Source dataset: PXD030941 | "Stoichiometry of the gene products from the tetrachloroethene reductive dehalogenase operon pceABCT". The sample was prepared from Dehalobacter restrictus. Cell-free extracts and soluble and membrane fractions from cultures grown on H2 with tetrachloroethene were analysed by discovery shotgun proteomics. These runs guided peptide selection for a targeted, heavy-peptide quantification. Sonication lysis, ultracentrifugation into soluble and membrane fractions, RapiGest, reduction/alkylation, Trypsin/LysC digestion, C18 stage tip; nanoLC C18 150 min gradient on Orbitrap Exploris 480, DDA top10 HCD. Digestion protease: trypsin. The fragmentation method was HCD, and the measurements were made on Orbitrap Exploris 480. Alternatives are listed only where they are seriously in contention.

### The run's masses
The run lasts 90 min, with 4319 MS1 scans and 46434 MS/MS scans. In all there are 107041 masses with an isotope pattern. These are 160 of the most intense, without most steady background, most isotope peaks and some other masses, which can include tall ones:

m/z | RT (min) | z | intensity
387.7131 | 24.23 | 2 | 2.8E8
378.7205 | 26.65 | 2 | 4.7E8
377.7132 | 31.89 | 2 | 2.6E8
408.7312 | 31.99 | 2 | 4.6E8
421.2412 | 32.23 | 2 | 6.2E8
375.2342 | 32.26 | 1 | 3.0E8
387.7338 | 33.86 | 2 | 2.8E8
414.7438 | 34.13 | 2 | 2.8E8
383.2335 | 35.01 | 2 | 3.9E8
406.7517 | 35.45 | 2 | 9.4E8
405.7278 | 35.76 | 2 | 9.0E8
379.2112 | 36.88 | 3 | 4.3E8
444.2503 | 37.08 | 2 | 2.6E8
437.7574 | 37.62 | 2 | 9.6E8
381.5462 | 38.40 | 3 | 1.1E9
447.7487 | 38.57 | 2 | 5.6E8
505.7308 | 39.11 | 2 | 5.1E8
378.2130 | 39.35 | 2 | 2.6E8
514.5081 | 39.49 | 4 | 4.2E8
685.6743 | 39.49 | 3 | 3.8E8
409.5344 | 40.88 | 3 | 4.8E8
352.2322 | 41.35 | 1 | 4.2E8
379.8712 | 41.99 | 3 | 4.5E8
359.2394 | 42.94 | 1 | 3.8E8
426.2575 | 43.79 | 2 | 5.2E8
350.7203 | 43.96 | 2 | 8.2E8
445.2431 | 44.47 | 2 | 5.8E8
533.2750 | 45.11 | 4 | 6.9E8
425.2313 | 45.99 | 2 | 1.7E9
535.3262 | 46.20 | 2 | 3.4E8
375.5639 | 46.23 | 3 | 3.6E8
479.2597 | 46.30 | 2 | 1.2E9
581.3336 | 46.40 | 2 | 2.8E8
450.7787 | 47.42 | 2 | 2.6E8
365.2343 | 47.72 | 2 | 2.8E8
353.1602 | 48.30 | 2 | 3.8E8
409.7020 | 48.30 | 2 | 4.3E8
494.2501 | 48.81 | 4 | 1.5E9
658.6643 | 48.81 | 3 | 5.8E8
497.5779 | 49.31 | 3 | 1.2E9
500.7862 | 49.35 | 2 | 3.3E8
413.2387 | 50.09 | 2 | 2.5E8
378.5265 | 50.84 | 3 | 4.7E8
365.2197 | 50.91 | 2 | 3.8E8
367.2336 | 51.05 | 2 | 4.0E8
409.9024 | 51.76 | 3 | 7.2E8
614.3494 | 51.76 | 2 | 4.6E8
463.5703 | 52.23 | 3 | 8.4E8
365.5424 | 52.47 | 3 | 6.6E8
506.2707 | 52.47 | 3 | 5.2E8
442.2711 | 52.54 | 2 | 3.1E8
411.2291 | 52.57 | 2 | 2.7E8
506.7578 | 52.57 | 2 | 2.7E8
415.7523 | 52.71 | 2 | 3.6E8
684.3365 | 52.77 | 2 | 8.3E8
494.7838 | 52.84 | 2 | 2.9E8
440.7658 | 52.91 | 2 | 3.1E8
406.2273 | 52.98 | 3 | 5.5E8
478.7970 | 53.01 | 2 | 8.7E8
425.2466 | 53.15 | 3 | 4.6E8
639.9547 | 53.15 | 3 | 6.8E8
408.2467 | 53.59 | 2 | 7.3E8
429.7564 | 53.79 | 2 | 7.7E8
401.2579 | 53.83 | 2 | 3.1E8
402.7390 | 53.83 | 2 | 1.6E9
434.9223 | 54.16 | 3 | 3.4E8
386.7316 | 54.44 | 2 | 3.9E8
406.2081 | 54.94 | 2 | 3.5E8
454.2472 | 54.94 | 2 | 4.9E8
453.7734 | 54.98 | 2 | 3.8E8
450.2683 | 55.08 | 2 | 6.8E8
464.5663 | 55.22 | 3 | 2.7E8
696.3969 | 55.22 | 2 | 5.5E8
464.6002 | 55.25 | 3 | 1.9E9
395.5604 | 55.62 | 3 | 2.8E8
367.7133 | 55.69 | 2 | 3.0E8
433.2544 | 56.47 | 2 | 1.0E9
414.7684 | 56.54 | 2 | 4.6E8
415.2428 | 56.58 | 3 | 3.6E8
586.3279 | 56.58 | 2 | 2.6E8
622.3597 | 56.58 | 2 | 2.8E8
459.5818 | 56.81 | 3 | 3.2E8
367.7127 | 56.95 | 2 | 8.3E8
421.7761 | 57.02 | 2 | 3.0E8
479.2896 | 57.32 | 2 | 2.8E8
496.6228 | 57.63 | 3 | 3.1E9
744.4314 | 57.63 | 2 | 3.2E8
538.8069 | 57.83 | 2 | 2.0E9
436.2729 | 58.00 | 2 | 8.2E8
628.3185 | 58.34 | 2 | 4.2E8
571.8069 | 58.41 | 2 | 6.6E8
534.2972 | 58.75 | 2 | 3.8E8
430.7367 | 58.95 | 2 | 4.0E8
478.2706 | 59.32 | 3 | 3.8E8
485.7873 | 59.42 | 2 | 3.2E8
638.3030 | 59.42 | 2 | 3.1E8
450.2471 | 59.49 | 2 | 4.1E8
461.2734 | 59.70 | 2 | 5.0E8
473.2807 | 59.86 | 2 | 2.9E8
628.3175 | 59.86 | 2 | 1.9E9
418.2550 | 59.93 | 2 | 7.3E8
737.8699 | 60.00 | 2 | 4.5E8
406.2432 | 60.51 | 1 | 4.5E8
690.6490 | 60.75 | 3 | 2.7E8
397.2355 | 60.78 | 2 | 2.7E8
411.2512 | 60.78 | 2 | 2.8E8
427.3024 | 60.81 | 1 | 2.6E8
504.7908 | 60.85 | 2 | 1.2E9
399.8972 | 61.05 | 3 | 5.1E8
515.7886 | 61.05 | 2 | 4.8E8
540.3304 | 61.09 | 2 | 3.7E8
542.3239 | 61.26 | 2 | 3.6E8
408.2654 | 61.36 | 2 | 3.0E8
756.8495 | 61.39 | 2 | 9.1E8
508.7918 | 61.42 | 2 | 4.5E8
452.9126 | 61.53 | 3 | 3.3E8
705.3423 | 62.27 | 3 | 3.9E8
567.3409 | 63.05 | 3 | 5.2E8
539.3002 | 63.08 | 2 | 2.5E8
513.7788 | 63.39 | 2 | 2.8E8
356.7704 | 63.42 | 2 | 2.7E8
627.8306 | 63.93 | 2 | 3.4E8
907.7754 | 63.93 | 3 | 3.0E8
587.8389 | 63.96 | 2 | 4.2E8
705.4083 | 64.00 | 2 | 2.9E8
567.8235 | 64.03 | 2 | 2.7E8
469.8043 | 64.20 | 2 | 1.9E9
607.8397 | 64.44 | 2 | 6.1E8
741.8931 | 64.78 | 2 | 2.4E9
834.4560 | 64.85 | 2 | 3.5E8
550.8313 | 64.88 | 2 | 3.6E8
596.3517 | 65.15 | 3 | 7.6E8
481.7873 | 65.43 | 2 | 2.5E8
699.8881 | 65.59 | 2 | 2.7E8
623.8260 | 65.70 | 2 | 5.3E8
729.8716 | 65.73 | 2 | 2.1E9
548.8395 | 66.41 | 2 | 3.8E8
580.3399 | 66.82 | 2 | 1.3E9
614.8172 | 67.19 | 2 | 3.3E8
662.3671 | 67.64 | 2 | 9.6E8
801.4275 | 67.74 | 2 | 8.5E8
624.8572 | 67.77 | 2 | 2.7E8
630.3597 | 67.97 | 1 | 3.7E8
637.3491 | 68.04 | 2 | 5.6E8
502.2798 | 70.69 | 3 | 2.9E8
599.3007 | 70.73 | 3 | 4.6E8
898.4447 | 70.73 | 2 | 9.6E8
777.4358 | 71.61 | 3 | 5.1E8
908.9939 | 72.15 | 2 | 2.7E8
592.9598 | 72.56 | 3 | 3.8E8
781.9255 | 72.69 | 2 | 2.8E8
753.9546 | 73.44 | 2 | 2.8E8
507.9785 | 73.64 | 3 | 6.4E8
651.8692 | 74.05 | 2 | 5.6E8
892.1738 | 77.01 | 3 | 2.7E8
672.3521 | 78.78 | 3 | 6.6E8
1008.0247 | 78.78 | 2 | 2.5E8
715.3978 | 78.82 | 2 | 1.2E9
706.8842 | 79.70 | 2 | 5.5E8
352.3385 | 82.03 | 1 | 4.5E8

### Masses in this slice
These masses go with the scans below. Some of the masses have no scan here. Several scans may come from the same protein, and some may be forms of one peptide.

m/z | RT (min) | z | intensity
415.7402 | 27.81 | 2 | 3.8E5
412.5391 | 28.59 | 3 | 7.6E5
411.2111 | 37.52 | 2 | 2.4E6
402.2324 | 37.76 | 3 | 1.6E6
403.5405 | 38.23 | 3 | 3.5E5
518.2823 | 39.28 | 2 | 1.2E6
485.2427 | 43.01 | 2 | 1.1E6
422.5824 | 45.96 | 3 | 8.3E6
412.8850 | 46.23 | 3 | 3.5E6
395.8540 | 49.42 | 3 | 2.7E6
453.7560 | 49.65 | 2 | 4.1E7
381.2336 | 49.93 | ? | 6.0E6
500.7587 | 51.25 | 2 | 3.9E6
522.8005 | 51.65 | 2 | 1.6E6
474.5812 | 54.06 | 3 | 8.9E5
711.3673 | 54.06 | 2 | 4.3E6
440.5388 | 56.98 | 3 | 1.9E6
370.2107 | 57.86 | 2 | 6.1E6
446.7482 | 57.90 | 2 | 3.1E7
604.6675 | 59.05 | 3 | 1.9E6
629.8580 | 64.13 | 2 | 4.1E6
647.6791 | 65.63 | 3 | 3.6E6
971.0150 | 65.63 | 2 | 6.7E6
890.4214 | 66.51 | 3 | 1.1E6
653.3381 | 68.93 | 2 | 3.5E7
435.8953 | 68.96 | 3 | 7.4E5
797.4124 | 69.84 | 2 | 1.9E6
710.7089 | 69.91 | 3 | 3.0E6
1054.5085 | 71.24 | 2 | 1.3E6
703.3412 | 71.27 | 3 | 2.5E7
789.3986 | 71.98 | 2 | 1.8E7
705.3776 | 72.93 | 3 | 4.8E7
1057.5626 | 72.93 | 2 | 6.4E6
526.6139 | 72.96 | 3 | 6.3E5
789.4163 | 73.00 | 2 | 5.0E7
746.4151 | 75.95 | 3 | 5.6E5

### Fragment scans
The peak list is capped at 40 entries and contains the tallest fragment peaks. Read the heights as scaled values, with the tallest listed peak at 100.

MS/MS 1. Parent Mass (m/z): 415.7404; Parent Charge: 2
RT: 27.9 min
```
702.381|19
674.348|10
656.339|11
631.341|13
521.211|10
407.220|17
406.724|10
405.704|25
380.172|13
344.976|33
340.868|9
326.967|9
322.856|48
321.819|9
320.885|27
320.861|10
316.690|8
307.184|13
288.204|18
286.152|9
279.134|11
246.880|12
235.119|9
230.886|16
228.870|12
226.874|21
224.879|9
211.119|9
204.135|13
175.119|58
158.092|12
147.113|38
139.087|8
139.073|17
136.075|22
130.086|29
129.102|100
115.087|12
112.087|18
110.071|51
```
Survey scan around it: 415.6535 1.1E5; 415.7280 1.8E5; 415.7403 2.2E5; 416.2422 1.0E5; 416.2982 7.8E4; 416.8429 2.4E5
Rank 1: KADGLAAGK 99%
From: Phosphoribosylamine--glycine ligase (purD, A0A857DHC5)
Annotation: 129.102 y1-18; 130.086 y1-17; 147.113 y1; 204.135 y2; 407.220 parent-17^2; 631.341 y7; 702.381 y8

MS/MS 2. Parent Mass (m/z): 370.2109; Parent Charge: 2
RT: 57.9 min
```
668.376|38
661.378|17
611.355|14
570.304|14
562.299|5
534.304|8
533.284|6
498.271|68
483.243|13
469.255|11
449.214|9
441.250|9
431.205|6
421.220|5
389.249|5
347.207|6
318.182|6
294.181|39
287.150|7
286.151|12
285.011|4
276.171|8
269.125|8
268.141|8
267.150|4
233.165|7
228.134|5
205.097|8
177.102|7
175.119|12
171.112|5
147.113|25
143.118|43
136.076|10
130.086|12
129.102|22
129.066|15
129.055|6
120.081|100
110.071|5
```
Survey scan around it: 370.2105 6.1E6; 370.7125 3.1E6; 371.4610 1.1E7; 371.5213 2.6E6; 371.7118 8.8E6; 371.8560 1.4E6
Rank 1: AGIGFFK 99%
From: tRNA threonylcarbamoyladenosine dehydratase (GQ588_12600, A0A857DKE9)
Annotation: 120.081 immonium F; 129.066 b2; 129.102 y1-18; 130.086 y1-17; 143.118 int GI-28; 147.113 y1; 171.112 int GI; 177.102 int GF-28; 205.097 int GF; 228.134 int GIG; 276.171 y2-18; 294.181 y2; 318.182 int IGF; 441.250 y3; 498.271 y4; 611.355 y5; 668.376 y6

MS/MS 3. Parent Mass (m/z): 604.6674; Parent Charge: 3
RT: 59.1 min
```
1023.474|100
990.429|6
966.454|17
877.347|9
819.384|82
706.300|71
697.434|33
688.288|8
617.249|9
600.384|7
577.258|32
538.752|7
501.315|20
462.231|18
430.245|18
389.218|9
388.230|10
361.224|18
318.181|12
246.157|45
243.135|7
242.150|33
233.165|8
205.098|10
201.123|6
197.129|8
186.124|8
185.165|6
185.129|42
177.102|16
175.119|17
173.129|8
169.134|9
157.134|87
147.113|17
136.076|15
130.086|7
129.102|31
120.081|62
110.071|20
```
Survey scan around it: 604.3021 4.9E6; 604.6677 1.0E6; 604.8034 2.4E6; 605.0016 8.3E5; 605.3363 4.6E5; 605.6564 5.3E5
Rank 1: KIEVNIPAGTEDGLSLR 60%
From: Chaperone protein DnaJ (dnaJ, A0A857DGI3), if the peptide is right
Annotation: 175.119 y1; 697.434 b6
Probable second peptide in the scan: DSFFNHEIKPVIVGGR, 3+, precursor 605.66. Ions: 388.230 y4; 501.315 y5; 600.384 y6; 877.347 b7; 990.429 b8

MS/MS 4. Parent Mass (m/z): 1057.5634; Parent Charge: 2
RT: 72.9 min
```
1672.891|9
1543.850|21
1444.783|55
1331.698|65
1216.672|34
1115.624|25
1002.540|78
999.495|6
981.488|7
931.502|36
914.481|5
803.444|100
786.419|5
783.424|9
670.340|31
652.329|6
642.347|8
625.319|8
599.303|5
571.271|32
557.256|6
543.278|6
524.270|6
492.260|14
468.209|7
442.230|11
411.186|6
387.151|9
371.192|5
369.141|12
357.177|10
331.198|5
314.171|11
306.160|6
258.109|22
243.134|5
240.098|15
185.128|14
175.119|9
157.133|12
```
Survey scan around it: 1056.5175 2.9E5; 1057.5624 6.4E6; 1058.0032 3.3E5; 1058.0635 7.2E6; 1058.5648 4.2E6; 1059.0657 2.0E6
Rank 1: ALEQEVIDTIAQPTLSVMR 99%
From: Phosphoribosylamine--glycine ligase (purD, A0A857DHC5)
Annotation: 157.133 a2; 175.119 y1; 185.128 b2; 240.098 int EQ-18; 243.134 int LE; 258.109 int EQ; 306.160 y2; 314.171 b3; 357.177 int QEV; 369.141 int EQE-18; 371.192 int LEQ; 387.151 int EQE; 442.230 b4; 492.260 y4; 543.278 a5; 571.271 b5; 642.347 a6; 652.329 b6-18; 670.340 b6; 783.424 b7; 786.419 y7-17; 803.444 y7; 914.481 y8-17; 931.502 y8; 981.488 b9-18; 999.495 b9; 1002.540 y9; 1115.624 y10; 1216.672 y11; 1331.698 y12; 1444.783 y13; 1543.850 y14; 1672.891 y15

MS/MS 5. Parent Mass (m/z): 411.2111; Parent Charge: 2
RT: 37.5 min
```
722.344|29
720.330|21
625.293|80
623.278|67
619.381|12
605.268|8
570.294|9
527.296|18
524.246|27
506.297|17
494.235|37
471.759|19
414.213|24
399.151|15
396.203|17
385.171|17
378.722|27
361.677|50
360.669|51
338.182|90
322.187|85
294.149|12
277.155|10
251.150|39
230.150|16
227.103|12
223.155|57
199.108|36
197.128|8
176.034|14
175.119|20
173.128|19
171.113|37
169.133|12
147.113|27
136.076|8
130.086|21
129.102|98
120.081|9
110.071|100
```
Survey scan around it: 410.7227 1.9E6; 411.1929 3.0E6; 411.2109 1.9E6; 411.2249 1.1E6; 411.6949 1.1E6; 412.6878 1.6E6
Rank 1: VPTADYR 90%
From: Phosphoribosylamine--glycine ligase (purD, A0A857DHC5)
Annotation: 136.076 immonium Y; 169.133 a2; 175.119 y1; 197.128 b2; 338.182 y2; 361.677 y6^2; 385.171 int PTAD; 524.246 y4; 625.293 y5; 722.344 y6

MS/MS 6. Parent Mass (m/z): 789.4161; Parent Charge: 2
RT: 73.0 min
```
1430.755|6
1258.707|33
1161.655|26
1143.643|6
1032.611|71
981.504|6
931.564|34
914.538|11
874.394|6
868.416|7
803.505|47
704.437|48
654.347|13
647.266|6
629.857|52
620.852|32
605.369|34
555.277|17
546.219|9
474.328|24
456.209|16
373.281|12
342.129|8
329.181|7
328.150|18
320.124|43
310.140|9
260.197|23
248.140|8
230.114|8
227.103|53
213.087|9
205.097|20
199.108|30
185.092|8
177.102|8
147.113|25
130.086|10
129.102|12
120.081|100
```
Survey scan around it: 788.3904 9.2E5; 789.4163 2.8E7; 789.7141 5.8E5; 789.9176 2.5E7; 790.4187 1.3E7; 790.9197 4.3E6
Rank 1: FGDPETQVVMTLLK 99%
From: Phosphoribosylamine--glycine ligase (purD, A0A857DHC5)
Annotation: 120.081 immonium F; 129.102 y1-18; 130.086 y1-17; 147.113 y1; 177.102 a2; 185.092 int DP-28; 199.108 int PE-28; 205.097 b2; 213.087 int DP; 227.103 int PE; 230.114 int TQ; 260.197 y2; 310.140 int PET-18; 320.124 b3; 328.150 int PET; 329.181 int TQV; 342.129 int DPE; 373.281 y3; 456.209 int PETQ; 474.328 y4; 546.219 b5; 555.277 int PETQV; 605.369 y5; 620.852 y11-18^2; 629.857 y11^2; 647.266 b6; 654.347 int PETQVV; 704.437 y6; 803.505 y7; 874.394 b8; 914.538 y8-17; 931.564 y8; 1032.611 y9; 1143.643 y10-18; 1161.655 y10; 1258.707 y11; 1430.755 y13

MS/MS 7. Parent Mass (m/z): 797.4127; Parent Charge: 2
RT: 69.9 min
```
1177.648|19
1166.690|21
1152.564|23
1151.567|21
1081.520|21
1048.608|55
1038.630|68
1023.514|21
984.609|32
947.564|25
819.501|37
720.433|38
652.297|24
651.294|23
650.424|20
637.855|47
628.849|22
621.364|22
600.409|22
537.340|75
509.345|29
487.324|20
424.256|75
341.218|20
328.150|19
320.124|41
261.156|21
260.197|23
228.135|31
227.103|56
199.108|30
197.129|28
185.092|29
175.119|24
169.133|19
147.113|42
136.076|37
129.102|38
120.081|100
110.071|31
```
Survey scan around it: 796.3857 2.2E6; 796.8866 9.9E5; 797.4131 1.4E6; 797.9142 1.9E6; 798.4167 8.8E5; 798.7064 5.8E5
Against scan 6, this peptide measures about 15.99 Da heavier. Recurring here: that scan's b3, y1 and y2. Shifted by that mass: that scan's y5 to 621.364, y6 to 720.433, y7 to 819.501, y8 to 947.564, y9 to 1048.608.
Rank 1: FGDPETQVVM[Oxidation]TLLK 99%
From: Phosphoribosylamine--glycine ligase (purD, A0A857DHC5)
Annotation: 120.081 immonium F; 129.102 y1-18; 147.113 y1; 260.197 y2; 320.124 b3; 328.150 int PET; 621.364 y5; 628.849 y11-18^2; 637.855 y11^2; 720.433 y6; 819.501 y7; 947.564 y8; 984.609 y9-64; 1048.608 y9; 1177.648 y10

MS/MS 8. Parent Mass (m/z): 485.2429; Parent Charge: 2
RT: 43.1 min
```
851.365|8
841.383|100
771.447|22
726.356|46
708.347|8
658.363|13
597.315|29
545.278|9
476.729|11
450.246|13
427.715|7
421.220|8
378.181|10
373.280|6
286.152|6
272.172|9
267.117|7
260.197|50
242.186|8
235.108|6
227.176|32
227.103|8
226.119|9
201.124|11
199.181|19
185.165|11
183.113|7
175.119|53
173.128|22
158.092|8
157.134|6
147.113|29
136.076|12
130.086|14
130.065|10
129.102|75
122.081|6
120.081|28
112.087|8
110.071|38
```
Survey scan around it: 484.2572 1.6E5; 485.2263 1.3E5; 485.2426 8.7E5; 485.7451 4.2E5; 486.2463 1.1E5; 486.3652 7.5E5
Rank 1: KDEFFQR 99%
From: Chaperone protein DnaJ (dnaJ, A0A857DGI3)
Annotation: 112.087 immonium R-17; 120.081 immonium F; 158.092 y1-17; 175.119 y1; 226.119 b2-18; 227.103 b2-17; 286.152 y2-17; 450.246 y3; 476.729 parent-17^2; 597.315 y4; 708.347 y5-18; 726.356 y5; 841.383 y6

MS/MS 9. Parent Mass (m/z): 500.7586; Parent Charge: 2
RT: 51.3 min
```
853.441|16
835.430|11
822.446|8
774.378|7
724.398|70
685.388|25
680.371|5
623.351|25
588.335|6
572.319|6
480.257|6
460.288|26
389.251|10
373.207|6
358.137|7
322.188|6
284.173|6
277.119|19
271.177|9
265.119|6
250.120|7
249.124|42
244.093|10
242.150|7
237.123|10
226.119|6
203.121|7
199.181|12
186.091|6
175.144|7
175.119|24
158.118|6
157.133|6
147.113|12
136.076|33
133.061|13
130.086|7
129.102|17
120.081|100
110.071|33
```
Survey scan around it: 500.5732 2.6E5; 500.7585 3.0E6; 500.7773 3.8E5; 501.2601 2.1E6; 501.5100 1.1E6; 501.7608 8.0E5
Rank 1: FETYATLR 99%
From: FliA/WhiG family RNA polymerase sigma factor (GQ588_11525, A0A857DKI1)
Annotation: 120.081 immonium F; 136.076 immonium Y; 175.119 y1; 237.123 int TY-28; 249.124 a2; 265.119 int TY; 271.177 y2-17; 277.119 b2; 389.251 y3; 460.288 y4; 623.351 y5; 724.398 y6; 835.430 y7-18; 853.441 y7

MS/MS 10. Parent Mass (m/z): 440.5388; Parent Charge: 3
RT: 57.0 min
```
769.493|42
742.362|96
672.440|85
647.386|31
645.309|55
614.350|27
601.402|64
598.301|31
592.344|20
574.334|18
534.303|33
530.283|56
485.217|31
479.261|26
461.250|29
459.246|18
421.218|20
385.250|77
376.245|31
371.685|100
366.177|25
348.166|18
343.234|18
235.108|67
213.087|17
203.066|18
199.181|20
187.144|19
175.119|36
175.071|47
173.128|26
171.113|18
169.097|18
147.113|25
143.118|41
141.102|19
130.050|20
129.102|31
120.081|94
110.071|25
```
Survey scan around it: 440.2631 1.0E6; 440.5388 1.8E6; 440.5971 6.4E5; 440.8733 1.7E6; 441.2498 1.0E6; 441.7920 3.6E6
Rank 1: DSIDFPDAHFR 99%
From: Phosphoribosylamine--glycine ligase (purD, A0A857DHC5)
Annotation: 110.071 immonium H; 120.081 immonium F; 175.071 a2; 175.119 y1; 203.066 b2; 371.685 y6^2; 459.246 y3; 530.283 y4; 645.309 y5; 742.362 y6

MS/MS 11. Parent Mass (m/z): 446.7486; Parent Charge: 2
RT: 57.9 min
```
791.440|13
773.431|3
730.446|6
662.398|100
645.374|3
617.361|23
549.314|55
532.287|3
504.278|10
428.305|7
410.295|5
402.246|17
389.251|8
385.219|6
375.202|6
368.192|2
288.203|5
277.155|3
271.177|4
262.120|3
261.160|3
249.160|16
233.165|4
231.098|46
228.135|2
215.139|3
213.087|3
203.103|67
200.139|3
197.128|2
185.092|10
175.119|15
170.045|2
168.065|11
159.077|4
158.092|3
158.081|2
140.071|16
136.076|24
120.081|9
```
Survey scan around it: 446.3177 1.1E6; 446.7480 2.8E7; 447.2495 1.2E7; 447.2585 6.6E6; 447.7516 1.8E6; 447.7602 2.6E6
Rank 1: TELFNLR 99%
Annotation: 120.081 immonium F; 158.092 y1-17; 175.119 y1; 200.139 int NL-28; 203.103 a2; 213.087 b2-18; 228.135 int NL; 231.098 b2; 233.165 int LF-28; 261.160 int LF; 262.120 int FN; 271.177 y2-17; 288.203 y2; 375.202 int LFN; 385.219 y3-17; 402.246 y3; 532.287 y4-17; 549.314 y4; 645.374 y5-17; 662.398 y5; 773.431 y6-18; 791.440 y6

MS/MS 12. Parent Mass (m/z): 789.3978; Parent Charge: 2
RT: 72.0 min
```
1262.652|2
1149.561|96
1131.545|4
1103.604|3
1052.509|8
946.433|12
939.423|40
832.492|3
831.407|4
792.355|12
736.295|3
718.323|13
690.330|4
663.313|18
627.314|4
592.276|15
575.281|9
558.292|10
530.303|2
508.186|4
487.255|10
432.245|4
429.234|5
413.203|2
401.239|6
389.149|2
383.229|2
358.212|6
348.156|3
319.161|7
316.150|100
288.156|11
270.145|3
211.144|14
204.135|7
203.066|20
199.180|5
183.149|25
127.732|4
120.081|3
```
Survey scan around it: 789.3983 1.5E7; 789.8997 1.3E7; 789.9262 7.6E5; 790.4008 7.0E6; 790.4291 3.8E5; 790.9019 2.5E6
Rank 1: SDLIPIFEAC[Carbamidomethyl]IDGK 99%
From: Phosphoribosylamine--glycine ligase (purD, A0A857DHC5)
Annotation: 120.081 immonium F; 183.149 int IP-28; 203.066 b2; 204.135 y2; 211.144 int IP; 288.156 a3; 316.150 b3; 319.161 y3; 348.156 int FEA; 358.212 int PIF; 389.149 int C[Carbamidomethyl]ID; 401.239 a4; 429.234 b4; 432.245 y4; 487.255 int PIFE; 508.186 int FEAC[Carbamidomethyl]; 558.292 int PIFEA; 575.281 y10^2; 592.276 y5; 663.313 y6; 718.323 int PIFEAC[Carbamidomethyl]; 792.355 y7; 939.423 y8; 1052.509 y9; 1131.545 y10-18; 1149.561 y10; 1262.652 y11

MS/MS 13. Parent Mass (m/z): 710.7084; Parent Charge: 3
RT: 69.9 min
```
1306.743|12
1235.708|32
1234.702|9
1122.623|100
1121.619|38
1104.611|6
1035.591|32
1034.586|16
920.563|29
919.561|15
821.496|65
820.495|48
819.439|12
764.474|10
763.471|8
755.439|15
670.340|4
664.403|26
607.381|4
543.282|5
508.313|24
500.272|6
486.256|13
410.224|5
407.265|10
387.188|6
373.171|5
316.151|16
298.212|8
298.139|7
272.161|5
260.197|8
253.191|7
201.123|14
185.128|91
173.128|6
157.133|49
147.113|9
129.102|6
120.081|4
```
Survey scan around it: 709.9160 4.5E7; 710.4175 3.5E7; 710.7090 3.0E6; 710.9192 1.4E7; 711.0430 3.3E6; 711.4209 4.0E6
Compared with scan 4, this peptide measures about 15.99 Da heavier. Shared peaks include scan 4's b2 and b6. Moved by the same mass: scan 4's y7 to 819.439.
Rank 1: ALEQEVIDTIAQPTLSVM[Oxidation]R 60%
From: Phosphoribosylamine--glycine ligase (purD, A0A857DHC5), if the peptide is right
Annotation: 157.133 a2; 185.128 b2; 410.224 y7^2; 670.340 b6; 755.439 y7-64; 819.439 y7
Probable second peptide in the scan: IAISDVGVGVTFLK, 2+, precursor 709.92. Ions: 147.113 y1; 260.197 y2; 298.212 b3; 407.265 y3; 500.272 b5; 508.313 y4; 607.381 y5; 664.403 y6; 763.471 y7; 820.495 y8; 919.561 y9; 1034.586 y10; 1121.619 y11; 1234.702 y12

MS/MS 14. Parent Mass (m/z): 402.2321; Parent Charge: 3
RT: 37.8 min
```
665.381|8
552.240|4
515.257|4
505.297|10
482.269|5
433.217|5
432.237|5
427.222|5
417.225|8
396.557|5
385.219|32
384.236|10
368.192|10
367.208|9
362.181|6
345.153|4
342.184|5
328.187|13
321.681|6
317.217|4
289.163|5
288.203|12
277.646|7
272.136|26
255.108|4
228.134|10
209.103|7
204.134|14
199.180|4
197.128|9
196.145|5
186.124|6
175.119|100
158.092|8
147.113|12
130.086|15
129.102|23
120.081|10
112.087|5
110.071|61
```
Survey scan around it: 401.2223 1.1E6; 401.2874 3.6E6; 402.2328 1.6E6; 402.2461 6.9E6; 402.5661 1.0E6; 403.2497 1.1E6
Rank 1: QLHALHSTIGK 99%
From: tRNA threonylcarbamoyladenosine dehydratase (GQ588_12600, A0A857DKE9)
Annotation: 110.071 immonium H; 129.102 y1-18; 130.086 y1-17; 147.113 y1; 186.124 y2-18; 204.134 y2; 317.217 y3; 321.681 y6^2; 342.184 b6-17^2; 362.181 b3-17; 396.557 parent-17^3; 432.237 b4-18; 433.217 b4-17; 482.269 y9^2; 505.297 y5

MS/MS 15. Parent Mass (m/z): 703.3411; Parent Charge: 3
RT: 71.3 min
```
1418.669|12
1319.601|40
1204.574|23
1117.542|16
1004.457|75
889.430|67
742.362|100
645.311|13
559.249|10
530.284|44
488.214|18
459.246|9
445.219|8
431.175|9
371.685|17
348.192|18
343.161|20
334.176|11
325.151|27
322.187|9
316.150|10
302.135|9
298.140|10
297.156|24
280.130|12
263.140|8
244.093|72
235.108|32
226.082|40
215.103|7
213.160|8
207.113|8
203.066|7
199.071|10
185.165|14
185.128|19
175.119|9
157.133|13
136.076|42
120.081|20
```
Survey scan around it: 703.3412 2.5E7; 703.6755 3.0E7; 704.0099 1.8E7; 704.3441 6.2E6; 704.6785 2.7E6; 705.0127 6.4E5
Against scan 10, the neutral mass is about 788.41 Da heavier. Shared peaks include that scan's y1, y3, y4, y5, y6 and y6^2.
Rank 1: ENVYALVDSIDFPDAHFR 99%
From: Phosphoribosylamine--glycine ligase (purD, A0A857DHC5)
Annotation: 120.081 immonium F; 136.076 immonium Y; 157.133 int AL-28; 175.119 y1; 185.128 int AL; 185.165 int LV-28; 203.066 int DS; 207.113 int YA-28; 213.160 int LV; 215.103 int VD; 226.082 b2-18; 235.108 int YA; 244.093 b2; 263.140 int VY; 298.140 int DSI-18; 302.135 int VDS; 316.150 int DSI; 322.187 y2; 325.151 b3-18; 334.176 int VYA; 343.161 b3; 348.192 int YAL; 371.685 y6^2; 431.175 int DSID; 445.219 y7^2; 459.246 y3; 488.214 b4-18; 530.284 y4; 559.249 b5-18; 645.311 y5; 742.362 y6; 889.430 y7; 1004.457 y8; 1117.542 y9; 1204.574 y10; 1319.601 y11; 1418.669 y12

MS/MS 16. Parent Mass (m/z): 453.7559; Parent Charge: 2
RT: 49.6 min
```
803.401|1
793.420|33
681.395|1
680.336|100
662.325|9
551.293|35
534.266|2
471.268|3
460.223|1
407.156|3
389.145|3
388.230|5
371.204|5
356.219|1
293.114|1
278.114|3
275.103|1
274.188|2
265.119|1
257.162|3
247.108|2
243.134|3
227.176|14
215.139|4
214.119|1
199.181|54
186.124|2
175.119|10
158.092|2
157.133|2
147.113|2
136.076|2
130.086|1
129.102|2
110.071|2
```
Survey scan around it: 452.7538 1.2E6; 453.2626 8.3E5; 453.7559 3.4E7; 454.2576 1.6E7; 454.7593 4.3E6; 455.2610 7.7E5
Rank 1: LLEYNVR 99%
From: Phosphoribosylamine--glycine ligase (purD, A0A857DHC5)
Annotation: 136.076 immonium Y; 158.092 y1-17; 175.119 y1; 186.124 int NV-28; 199.181 a2; 214.119 int NV; 215.139 int LE-28; 227.176 b2; 243.134 int LE; 257.162 y2-17; 265.119 int EY-28; 274.188 y2; 275.103 int EY-18; 278.114 int YN; 293.114 int EY; 356.219 b3; 371.204 y3-17; 388.230 y3; 389.145 int EYN-18; 407.156 int EYN; 534.266 y4-17; 551.293 y4; 662.325 y5-18; 680.336 y5; 793.420 y6

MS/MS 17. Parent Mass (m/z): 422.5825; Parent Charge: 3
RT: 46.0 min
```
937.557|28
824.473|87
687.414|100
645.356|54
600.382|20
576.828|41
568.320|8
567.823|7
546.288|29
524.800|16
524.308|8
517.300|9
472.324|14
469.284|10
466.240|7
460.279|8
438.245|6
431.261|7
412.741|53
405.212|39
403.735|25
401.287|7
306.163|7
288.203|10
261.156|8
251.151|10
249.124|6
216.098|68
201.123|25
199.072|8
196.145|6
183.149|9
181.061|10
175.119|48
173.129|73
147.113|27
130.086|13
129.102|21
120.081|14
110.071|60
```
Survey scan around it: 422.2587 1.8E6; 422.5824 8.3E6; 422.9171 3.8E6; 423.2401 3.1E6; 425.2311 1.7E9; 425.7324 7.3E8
Rank 1: ISQIHSQAILR 70% or ISQLHSQAILR 30%
These differ only by I and L, which have the same mass.
From: FliA/WhiG family RNA polymerase sigma factor (GQ588_11525, A0A857DKI1)
Annotation (first sequence): 110.071 immonium H; 173.129 a2; 175.119 y1; 201.123 b2; 216.098 int SQ; 251.151 int IH; 288.203 y2; 401.287 y3; 403.735 y7-18^2; 412.741 y7^2; 460.279 y8-18^2; 466.240 int SQIH; 469.284 y8^2; 472.324 y4; 524.308 y9-18^2; 524.800 y9-17^2; 567.823 y10-18^2; 568.320 y10-17^2; 576.828 y10^2; 600.382 y5; 687.414 y6; 824.473 y7; 937.557 y8

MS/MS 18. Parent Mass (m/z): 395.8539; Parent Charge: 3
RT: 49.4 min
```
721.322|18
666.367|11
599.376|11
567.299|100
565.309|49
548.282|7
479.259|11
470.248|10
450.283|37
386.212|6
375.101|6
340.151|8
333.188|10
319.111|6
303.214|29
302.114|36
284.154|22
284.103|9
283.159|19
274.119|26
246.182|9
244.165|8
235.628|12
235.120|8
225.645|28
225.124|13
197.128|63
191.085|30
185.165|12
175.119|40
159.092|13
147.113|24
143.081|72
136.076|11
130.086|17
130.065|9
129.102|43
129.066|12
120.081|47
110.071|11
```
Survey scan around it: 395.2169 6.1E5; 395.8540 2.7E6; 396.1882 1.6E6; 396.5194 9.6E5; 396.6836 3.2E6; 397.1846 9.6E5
Rank 1: SMDWVPHSAR 99%
From: FliA/WhiG family RNA polymerase sigma factor (GQ588_11525, A0A857DKI1)
Annotation: 110.071 immonium H; 159.092 immonium W; 175.119 y1; 191.085 a2; 235.628 y4^2; 284.154 y5^2; 333.188 y3; 470.248 y4; 567.299 y5; 666.367 y6

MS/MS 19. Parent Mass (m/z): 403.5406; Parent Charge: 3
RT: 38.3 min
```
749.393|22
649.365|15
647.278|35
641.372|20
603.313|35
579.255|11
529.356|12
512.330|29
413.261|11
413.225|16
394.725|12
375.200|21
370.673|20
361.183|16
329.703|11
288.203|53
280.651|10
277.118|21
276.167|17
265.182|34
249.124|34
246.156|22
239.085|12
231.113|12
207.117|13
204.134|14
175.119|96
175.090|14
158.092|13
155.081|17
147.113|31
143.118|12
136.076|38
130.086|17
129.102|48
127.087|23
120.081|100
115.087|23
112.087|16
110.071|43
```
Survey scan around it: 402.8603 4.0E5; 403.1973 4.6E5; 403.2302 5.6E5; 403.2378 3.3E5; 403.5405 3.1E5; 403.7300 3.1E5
Rank 1: AAPGYPGEYRK 35%
From: Phosphoribosylamine--glycine ligase (purD, A0A857DHC5), if the peptide is right
Annotation: 112.087 immonium R-17; 115.087 a2; 129.102 y1-18; 130.086 y1-17; 136.076 immonium Y; 147.113 y1; 375.200 y6^2; 749.393 y6

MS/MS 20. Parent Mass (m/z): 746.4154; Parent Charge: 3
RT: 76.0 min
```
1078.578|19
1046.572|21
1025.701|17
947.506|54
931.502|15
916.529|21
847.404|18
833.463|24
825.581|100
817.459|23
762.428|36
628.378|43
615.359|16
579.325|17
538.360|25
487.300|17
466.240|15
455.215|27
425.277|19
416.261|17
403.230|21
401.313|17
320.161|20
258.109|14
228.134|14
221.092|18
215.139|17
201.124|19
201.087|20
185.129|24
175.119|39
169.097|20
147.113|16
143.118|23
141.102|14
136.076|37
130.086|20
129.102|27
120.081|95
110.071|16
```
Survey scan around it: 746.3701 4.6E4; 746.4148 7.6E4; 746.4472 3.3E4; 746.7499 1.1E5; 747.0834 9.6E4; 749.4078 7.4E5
Rank 1: VVGPEEPLSLGIVNAFQAAGLR 90%
From: Phosphoribosylamine--glycine ligase (purD, A0A857DHC5)
Annotation: 120.081 immonium F; 175.119 y1; 416.261 y4; 487.300 y5; 615.359 y6; 762.428 y7; 833.463 y8; 947.506 y9; 1046.572 y10; 1078.578 b11

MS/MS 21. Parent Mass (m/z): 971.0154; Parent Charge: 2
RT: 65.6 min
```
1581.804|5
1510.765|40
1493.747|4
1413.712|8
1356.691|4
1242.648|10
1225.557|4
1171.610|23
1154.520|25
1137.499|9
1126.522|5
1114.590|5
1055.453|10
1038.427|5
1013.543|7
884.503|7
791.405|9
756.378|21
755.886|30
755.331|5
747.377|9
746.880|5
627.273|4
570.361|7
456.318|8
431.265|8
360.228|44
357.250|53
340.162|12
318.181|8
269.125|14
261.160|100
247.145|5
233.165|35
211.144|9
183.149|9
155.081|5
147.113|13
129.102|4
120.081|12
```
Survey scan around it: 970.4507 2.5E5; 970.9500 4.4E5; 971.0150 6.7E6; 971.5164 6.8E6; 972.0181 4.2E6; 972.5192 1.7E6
Rank 1: LFVAPGNAGTEQWNVPIK 99%
From: Phosphoribosylamine--glycine ligase (purD, A0A857DHC5)
Annotation: 120.081 immonium F; 129.102 y1-18; 147.113 y1; 155.081 int PG; 183.149 int PI-28; 211.144 int PI; 233.165 a2; 247.145 int FV; 261.160 b2; 269.125 int PGN; 318.181 int FVA; 340.162 int APGN; 357.250 y3; 360.228 b3; 431.265 b4; 456.318 y4; 570.361 y5; 746.880 y14-18^2; 747.377 y14-17^2; 755.886 y14^2; 791.405 y15^2; 884.503 y7; 1013.543 y8; 1114.590 y9; 1171.610 y10; 1242.648 y11; 1356.691 y12; 1413.712 y13; 1493.747 y14-17; 1510.765 y14; 1581.804 y15

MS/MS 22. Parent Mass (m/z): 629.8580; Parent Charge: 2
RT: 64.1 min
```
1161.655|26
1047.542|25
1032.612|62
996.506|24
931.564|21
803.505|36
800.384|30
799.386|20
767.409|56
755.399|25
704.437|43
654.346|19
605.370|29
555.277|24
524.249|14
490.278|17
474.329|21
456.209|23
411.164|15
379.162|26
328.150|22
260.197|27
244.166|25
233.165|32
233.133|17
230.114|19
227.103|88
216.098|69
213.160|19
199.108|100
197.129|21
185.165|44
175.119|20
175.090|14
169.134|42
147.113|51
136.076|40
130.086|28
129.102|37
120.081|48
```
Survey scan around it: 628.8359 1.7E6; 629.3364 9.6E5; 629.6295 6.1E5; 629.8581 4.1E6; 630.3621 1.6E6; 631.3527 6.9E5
Against scan 6, this peptide measures about 319.12 Da lighter. The peaks in common include scan 6's y2, y4, y5, y6, y7, y8, y9 and y10. Moved by the same mass: scan 6's b5 to 227.103 (b2 here), b6 to 328.150 (b3 here), b8 to 555.277 (b5 here).
Rank 1: PETQVVMTLLK 99%
From: Phosphoribosylamine--glycine ligase (purD, A0A857DHC5)
Annotation: 129.102 y1-18; 130.086 y1-17; 147.113 y1; 199.108 a2; 227.103 b2; 230.114 int TQ; 260.197 y2; 328.150 b3; 456.209 b4; 474.329 y4; 555.277 b5; 605.370 y5; 654.346 b6; 704.437 y6; 803.505 y7; 931.564 y8; 1032.612 y9; 1161.655 y10

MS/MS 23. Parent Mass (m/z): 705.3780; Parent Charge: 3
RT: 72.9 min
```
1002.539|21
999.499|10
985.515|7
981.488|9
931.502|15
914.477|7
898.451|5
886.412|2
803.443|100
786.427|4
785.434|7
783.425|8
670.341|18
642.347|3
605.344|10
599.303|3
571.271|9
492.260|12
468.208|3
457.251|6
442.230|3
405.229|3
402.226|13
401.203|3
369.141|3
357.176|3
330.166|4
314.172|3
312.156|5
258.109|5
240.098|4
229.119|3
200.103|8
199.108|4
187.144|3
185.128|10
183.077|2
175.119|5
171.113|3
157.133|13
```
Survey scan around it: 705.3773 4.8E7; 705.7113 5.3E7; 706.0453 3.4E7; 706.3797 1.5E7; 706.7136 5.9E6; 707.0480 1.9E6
The same neutral mass as scan 4, in a different charge state and at about the same time. Recurring here: that scan's b6, b7, b9, y1, y4, y7, y8 and y9.
Rank 1: ALEQEVIDTIAQPTLSVMR 99%
From: Phosphoribosylamine--glycine ligase (purD, A0A857DHC5)
Annotation: 157.133 a2; 171.113 int PT-28; 175.119 y1; 185.128 b2; 199.108 int PT; 200.103 int AQ; 229.119 int EV; 240.098 int EQ-18; 258.109 int EQ; 312.156 int IDT-18; 314.172 b3; 330.166 int IDT; 357.176 int QEV; 401.203 int DTIA; 402.226 y7^2; 405.229 y3; 442.230 b4; 457.251 y8-18^2; 492.260 y4; 571.271 b5; 605.344 y5; 642.347 a6; 670.341 b6; 783.425 b7; 785.434 y7-18; 803.443 y7; 898.451 b8; 914.477 y8-17; 931.502 y8; 981.488 b9-18; 985.515 y9-17; 999.499 b9; 1002.539 y9

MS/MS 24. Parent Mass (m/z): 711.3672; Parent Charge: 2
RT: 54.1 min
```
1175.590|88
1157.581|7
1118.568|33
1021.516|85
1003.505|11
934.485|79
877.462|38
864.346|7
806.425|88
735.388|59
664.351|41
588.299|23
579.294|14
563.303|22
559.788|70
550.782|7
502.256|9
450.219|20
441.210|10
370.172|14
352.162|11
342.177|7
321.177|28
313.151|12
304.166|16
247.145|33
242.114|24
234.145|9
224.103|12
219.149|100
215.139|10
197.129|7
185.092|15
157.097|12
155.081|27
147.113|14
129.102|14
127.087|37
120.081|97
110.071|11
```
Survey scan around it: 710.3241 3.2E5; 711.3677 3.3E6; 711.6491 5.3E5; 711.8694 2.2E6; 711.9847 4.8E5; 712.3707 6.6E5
Rank 1: VFGPSGAAATLESSK 99%
From: Phosphoribosylamine--glycine ligase (purD, A0A857DHC5)
Annotation: 120.081 immonium F; 127.087 int GP-28; 129.102 y1-18; 147.113 y1; 155.081 int GP; 157.097 int PS-28; 185.092 int PS; 197.129 int TL-18; 215.139 int TL; 219.149 a2; 224.103 int GPS-18; 234.145 y2; 242.114 int GPS; 247.145 b2; 304.166 b3; 313.151 int PSGA; 321.177 y3; 450.219 y4; 502.256 y11-18^2; 550.782 y12-18^2; 559.788 y12^2; 563.303 y5; 579.294 y13-18^2; 588.299 y13^2; 664.351 y6; 735.388 y7; 806.425 y8; 877.462 y9; 934.485 y10; 1003.505 y11-18; 1021.516 y11; 1118.568 y12; 1157.581 y13-18; 1175.590 y13

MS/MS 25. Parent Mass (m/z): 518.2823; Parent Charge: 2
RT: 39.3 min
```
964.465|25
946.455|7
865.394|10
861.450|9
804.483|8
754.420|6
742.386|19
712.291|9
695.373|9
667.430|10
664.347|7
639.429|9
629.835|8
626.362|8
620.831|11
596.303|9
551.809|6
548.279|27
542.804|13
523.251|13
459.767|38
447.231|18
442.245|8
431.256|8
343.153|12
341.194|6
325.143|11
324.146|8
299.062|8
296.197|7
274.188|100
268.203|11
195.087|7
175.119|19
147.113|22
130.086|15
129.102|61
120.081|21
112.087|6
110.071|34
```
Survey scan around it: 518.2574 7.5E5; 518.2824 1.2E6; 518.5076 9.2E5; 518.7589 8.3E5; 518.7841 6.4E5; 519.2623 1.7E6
Rank 1: REGITQGFK 90%
From: tRNA threonylcarbamoyladenosine dehydratase (GQ588_12600, A0A857DKE9)
Annotation: 112.087 immonium R-17; 120.081 immonium F; 129.102 y1-18; 130.086 y1-17; 147.113 y1; 742.386 b7; 861.450 y8-18

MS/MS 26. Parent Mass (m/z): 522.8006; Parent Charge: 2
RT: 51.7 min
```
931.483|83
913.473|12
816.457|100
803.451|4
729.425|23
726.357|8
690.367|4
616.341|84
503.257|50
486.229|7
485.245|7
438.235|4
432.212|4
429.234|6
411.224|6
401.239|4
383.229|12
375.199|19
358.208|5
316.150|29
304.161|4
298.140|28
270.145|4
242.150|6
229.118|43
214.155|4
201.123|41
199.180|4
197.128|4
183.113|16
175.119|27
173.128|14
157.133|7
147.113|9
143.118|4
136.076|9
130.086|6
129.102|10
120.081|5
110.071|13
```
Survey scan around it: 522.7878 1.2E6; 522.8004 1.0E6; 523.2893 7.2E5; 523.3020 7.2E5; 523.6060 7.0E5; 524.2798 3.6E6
Rank 1: QILTEAIEK 55% or VESILENIK 20%
The fragments do not clearly separate these candidates.
From: FliA/WhiG family RNA polymerase sigma factor (GQ588_11525, A0A857DKI1), if the peptide is right
Annotation (first sequence): 129.102 y1-18; 130.086 y1-17; 147.113 y1; 214.155 a2; 242.150 b2; 690.367 y6; 803.451 y7
Probable second peptide in the scan: IDSLLQAER, 2+, precursor 522.79. Ions: 175.119 y1; 229.118 b2; 304.161 y2; 316.150 b3; 375.199 y3; 429.234 b4; 503.257 y4; 616.341 y5; 729.425 y6; 816.457 y7; 931.483 y8

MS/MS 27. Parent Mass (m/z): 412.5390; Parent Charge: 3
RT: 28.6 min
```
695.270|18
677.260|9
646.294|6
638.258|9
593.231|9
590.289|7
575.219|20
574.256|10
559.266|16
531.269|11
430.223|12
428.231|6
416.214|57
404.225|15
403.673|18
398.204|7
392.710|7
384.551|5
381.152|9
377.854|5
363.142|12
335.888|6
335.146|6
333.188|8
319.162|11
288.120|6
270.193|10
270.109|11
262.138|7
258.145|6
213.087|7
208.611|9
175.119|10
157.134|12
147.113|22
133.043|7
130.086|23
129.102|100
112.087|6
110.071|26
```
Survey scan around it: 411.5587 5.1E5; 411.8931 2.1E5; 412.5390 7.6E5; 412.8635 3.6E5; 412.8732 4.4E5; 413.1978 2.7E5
Rank 1: ENHPDVKPGDK 99%
From: Chaperone protein DnaJ (dnaJ, A0A857DGI3)
Annotation: 110.071 immonium H; 129.102 y1-18; 130.086 y1-17; 147.113 y1; 208.611 y4^2; 262.138 y2; 270.109 int PGD; 319.162 y3; 363.142 b3-18; 381.152 b3; 398.204 y4-18; 416.214 y4; 428.231 y8^2; 575.219 b5-18; 593.231 b5

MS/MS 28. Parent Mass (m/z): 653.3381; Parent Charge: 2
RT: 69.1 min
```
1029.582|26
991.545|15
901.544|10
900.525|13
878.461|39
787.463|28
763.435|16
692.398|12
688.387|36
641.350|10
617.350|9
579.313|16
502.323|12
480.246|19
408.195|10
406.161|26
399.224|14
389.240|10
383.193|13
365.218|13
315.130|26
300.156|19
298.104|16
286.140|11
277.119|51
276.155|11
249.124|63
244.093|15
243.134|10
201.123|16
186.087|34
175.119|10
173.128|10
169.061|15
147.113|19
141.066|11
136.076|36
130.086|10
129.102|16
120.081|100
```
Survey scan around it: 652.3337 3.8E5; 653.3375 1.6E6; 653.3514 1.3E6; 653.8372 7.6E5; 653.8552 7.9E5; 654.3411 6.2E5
Rank 1: ANELDALVDFAK 99%
From: Phosphoribosylamine--glycine ligase (purD, A0A857DHC5)
Annotation: 120.081 immonium F; 129.102 y1-18; 130.086 y1-17; 147.113 y1; 169.061 b2-17; 186.087 b2; 201.123 y2-17; 243.134 int EL; 244.093 int NE; 298.104 b3-17; 300.156 int LDA; 315.130 b3; 365.218 y3; 399.224 int DALV; 480.246 y4; 579.313 y5; 692.398 y6; 763.435 y7; 878.461 y8; 991.545 y9
Probable second peptide in the scan: FEELVADLIEK, 2+, precursor 653.35. Ions: 276.155 y2; 277.119 b2; 389.240 y3; 406.161 b3; 502.323 y4; 617.350 y5; 688.387 y6; 1029.582 y9

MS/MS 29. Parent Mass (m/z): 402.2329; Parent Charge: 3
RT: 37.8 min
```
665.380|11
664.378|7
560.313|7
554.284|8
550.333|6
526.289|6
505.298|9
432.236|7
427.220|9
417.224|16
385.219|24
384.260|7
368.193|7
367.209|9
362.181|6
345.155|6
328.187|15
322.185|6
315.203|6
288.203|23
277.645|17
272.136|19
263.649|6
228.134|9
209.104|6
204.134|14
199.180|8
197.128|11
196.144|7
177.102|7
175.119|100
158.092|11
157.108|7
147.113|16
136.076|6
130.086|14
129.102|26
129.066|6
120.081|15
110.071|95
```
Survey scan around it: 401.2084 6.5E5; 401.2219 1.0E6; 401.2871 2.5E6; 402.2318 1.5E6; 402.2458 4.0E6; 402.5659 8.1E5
Same precursor as scan 14 and at about the same time. Shared peaks include that scan's y1, y2 and y5.
Rank 1: QLHALHSTIGK 90%
From: tRNA threonylcarbamoyladenosine dehydratase (GQ588_12600, A0A857DKE9)
Annotation: 110.071 immonium H; 129.102 y1-18; 130.086 y1-17; 147.113 y1; 204.134 y2; 322.185 int LHA; 362.181 b3-17; 432.236 b4-18; 505.298 y5

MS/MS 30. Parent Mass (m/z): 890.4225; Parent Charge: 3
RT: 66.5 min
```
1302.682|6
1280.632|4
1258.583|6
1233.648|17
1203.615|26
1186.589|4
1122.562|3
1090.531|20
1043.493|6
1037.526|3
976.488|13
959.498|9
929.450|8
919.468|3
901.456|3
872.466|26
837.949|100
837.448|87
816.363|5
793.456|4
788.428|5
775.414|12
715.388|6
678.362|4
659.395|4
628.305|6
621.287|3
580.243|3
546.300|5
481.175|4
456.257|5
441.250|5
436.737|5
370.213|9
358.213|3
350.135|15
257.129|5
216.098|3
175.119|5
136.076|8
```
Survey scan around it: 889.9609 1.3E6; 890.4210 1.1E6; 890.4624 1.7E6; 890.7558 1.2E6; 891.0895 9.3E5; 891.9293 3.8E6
Rank 1: RALDGDMGLNTGGMGTYSPPPFWTK 99%
From: Phosphoribosylamine--glycine ligase (purD, A0A857DHC5)
Annotation: 136.076 immonium Y; 216.098 int TGG; 436.737 y7^2; 456.257 b4; 621.287 b13-17^2; 628.305 b6; 678.362 y5; 775.414 y6; 816.363 b8; 872.466 y7; 901.456 a9; 929.450 b9; 959.498 y8; 1043.493 b10; 1122.562 y9; 1258.583 b13; 1280.632 y11

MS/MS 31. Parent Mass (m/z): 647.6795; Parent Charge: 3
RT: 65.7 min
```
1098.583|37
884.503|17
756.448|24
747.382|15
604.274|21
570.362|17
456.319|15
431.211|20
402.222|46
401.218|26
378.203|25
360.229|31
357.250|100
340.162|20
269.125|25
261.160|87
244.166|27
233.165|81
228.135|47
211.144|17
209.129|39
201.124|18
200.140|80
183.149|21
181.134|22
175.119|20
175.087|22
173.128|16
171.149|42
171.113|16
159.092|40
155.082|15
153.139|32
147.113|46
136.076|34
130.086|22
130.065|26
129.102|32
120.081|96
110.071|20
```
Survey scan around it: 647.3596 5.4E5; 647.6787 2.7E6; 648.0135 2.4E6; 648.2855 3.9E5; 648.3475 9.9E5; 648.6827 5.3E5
Same neutral mass as scan 21, in a different charge state and at about the same time. The peaks in common include scan 21's b2, b3, y1, y3, y4, y5 and y7.
Rank 1: LFVAPGNAGTEQWNVPIK 90%
From: Phosphoribosylamine--glycine ligase (purD, A0A857DHC5)
Annotation: 120.081 immonium F; 129.102 y1-18; 130.086 y1-17; 147.113 y1; 155.082 int PG; 159.092 immonium W; 171.113 int VA; 183.149 int PI-28; 211.144 int PI; 233.165 a2; 261.160 b2; 269.125 int PGN; 340.162 int APGN; 357.250 y3; 360.229 b3; 456.319 y4; 570.362 y5; 756.448 y6; 884.503 y7

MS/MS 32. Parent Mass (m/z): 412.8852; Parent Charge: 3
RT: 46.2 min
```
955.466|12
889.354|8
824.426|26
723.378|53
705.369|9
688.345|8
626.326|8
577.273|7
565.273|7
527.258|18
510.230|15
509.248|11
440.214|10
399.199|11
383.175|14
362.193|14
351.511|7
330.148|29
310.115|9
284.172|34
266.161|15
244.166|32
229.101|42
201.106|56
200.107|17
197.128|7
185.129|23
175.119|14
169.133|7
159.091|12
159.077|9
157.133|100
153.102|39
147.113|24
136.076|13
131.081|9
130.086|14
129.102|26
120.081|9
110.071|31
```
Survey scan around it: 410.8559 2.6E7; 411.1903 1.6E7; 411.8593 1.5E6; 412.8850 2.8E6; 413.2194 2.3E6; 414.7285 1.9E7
Rank 1: ALPMTPVQDHK 99%
From: Phosphoribosylamine--glycine ligase (purD, A0A857DHC5)
Annotation: 110.071 immonium H; 129.102 y1-18; 130.086 y1-17; 147.113 y1; 157.133 a2; 169.133 int PV-28; 185.129 b2; 197.128 int PV; 201.106 int PM-28; 229.101 int PM; 266.161 y2-18; 284.172 y2; 330.148 int PMT; 351.511 y9^3; 362.193 y6^2; 399.199 y3; 440.214 int PVQD; 509.248 y4-18; 510.230 y4-17; 527.258 y4; 577.273 int PVQDH; 626.326 y5; 705.369 y6-18; 723.378 y6; 824.426 y7; 955.466 y8

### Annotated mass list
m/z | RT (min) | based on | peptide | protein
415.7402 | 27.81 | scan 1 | KADGLAAGK | purD
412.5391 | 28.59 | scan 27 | ENHPDVKPGDK | dnaJ
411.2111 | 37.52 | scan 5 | VPTADYR | purD
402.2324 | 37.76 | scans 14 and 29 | QLHALHSTIGK | tRNA threonylcarbamoyladenosine dehydratase (A0A857DKE9)
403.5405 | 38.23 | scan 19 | AAPGYPGEYRK (only a guess) | purD, if the peptide is right
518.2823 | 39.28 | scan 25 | REGITQGFK | tRNA threonylcarbamoyladenosine dehydratase (A0A857DKE9)
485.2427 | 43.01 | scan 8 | KDEFFQR | dnaJ
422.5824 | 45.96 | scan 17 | ISQIHSQAILR (I or L uncertain) | FliA/WhiG family RNA polymerase sigma factor (A0A857DKI1)
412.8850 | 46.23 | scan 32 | ALPMTPVQDHK | purD
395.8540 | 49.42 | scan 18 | SMDWVPHSAR | FliA/WhiG family RNA polymerase sigma factor (A0A857DKI1)
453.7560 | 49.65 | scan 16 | LLEYNVR | purD
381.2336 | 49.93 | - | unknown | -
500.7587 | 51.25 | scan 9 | FETYATLR | FliA/WhiG family RNA polymerase sigma factor (A0A857DKI1)
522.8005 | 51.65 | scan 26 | QILTEAIEK (uncertain) | FliA/WhiG family RNA polymerase sigma factor (A0A857DKI1), if the peptide is right
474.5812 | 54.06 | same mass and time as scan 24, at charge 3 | VFGPSGAAATLESSK | purD
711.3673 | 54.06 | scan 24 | VFGPSGAAATLESSK | purD
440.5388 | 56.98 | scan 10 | DSIDFPDAHFR | purD
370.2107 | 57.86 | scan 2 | AGIGFFK | tRNA threonylcarbamoyladenosine dehydratase (A0A857DKE9)
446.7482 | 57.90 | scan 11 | TELFNLR | -
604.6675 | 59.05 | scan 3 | KIEVNIPAGTEDGLSLR (uncertain) | dnaJ, if the peptide is right
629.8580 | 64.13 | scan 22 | PETQVVMTLLK | purD
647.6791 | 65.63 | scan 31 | LFVAPGNAGTEQWNVPIK | purD
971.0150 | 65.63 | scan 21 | LFVAPGNAGTEQWNVPIK | purD
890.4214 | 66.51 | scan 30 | RALDGDMGLNTGGMGTYSPPPFWTK | purD
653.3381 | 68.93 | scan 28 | ANELDALVDFAK | purD
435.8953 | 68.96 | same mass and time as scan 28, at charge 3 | ANELDALVDFAK | purD
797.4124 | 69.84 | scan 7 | FGDPETQVVM[Oxidation]TLLK | purD
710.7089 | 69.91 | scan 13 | ALEQEVIDTIAQPTLSVM[Oxidation]R (uncertain) | purD, if the peptide is right
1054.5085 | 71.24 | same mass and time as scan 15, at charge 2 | ENVYALVDSIDFPDAHFR | purD
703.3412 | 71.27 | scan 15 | ENVYALVDSIDFPDAHFR | purD
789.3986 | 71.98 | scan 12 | SDLIPIFEAC[Carbamidomethyl]IDGK | purD
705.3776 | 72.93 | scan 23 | ALEQEVIDTIAQPTLSVMR | purD
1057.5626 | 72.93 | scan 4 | ALEQEVIDTIAQPTLSVMR | purD
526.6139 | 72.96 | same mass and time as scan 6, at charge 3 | FGDPETQVVMTLLK | purD
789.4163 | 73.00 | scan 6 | FGDPETQVVMTLLK | purD
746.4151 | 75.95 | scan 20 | VVGPEEPLSLGIVNAFQAAGLR | purD

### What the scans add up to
- Scans 1, 4, 5, 6, 7, 10, 12, 15, 16, 20, 21, 22, 23, 24, 28, 30, 31 and 32: 15 peptides of Phosphoribosylamine--glycine ligase (purD, A0A857DHC5). These scans cover residues 39-68, 76-112, 124-130, 152-160, 212-266, 289-323 and 401-418 of its 428 residues. Scans 13 and 19 may belong here too.
- Scans 2, 14, 25 and 29: 3 peptides of tRNA threonylcarbamoyladenosine dehydratase (GQ588_12600, A0A857DKE9). These scans cover residues 44-50, 65-75 and 179-187 of its 255 residues.
- Scans 8 and 27: 2 peptides of Chaperone protein DnaJ (dnaJ, A0A857DGI3). These scans cover residues 30-40 and 260-266 of its 380 residues. Scan 3 may belong here too.
- Scans 9, 17 and 18: 3 peptides of FliA/WhiG family RNA polymerase sigma factor (GQ588_11525, A0A857DKI1). These scans cover residues 69-76, 87-96 and 227-237 of its 250 residues. Scan 26 may belong here too.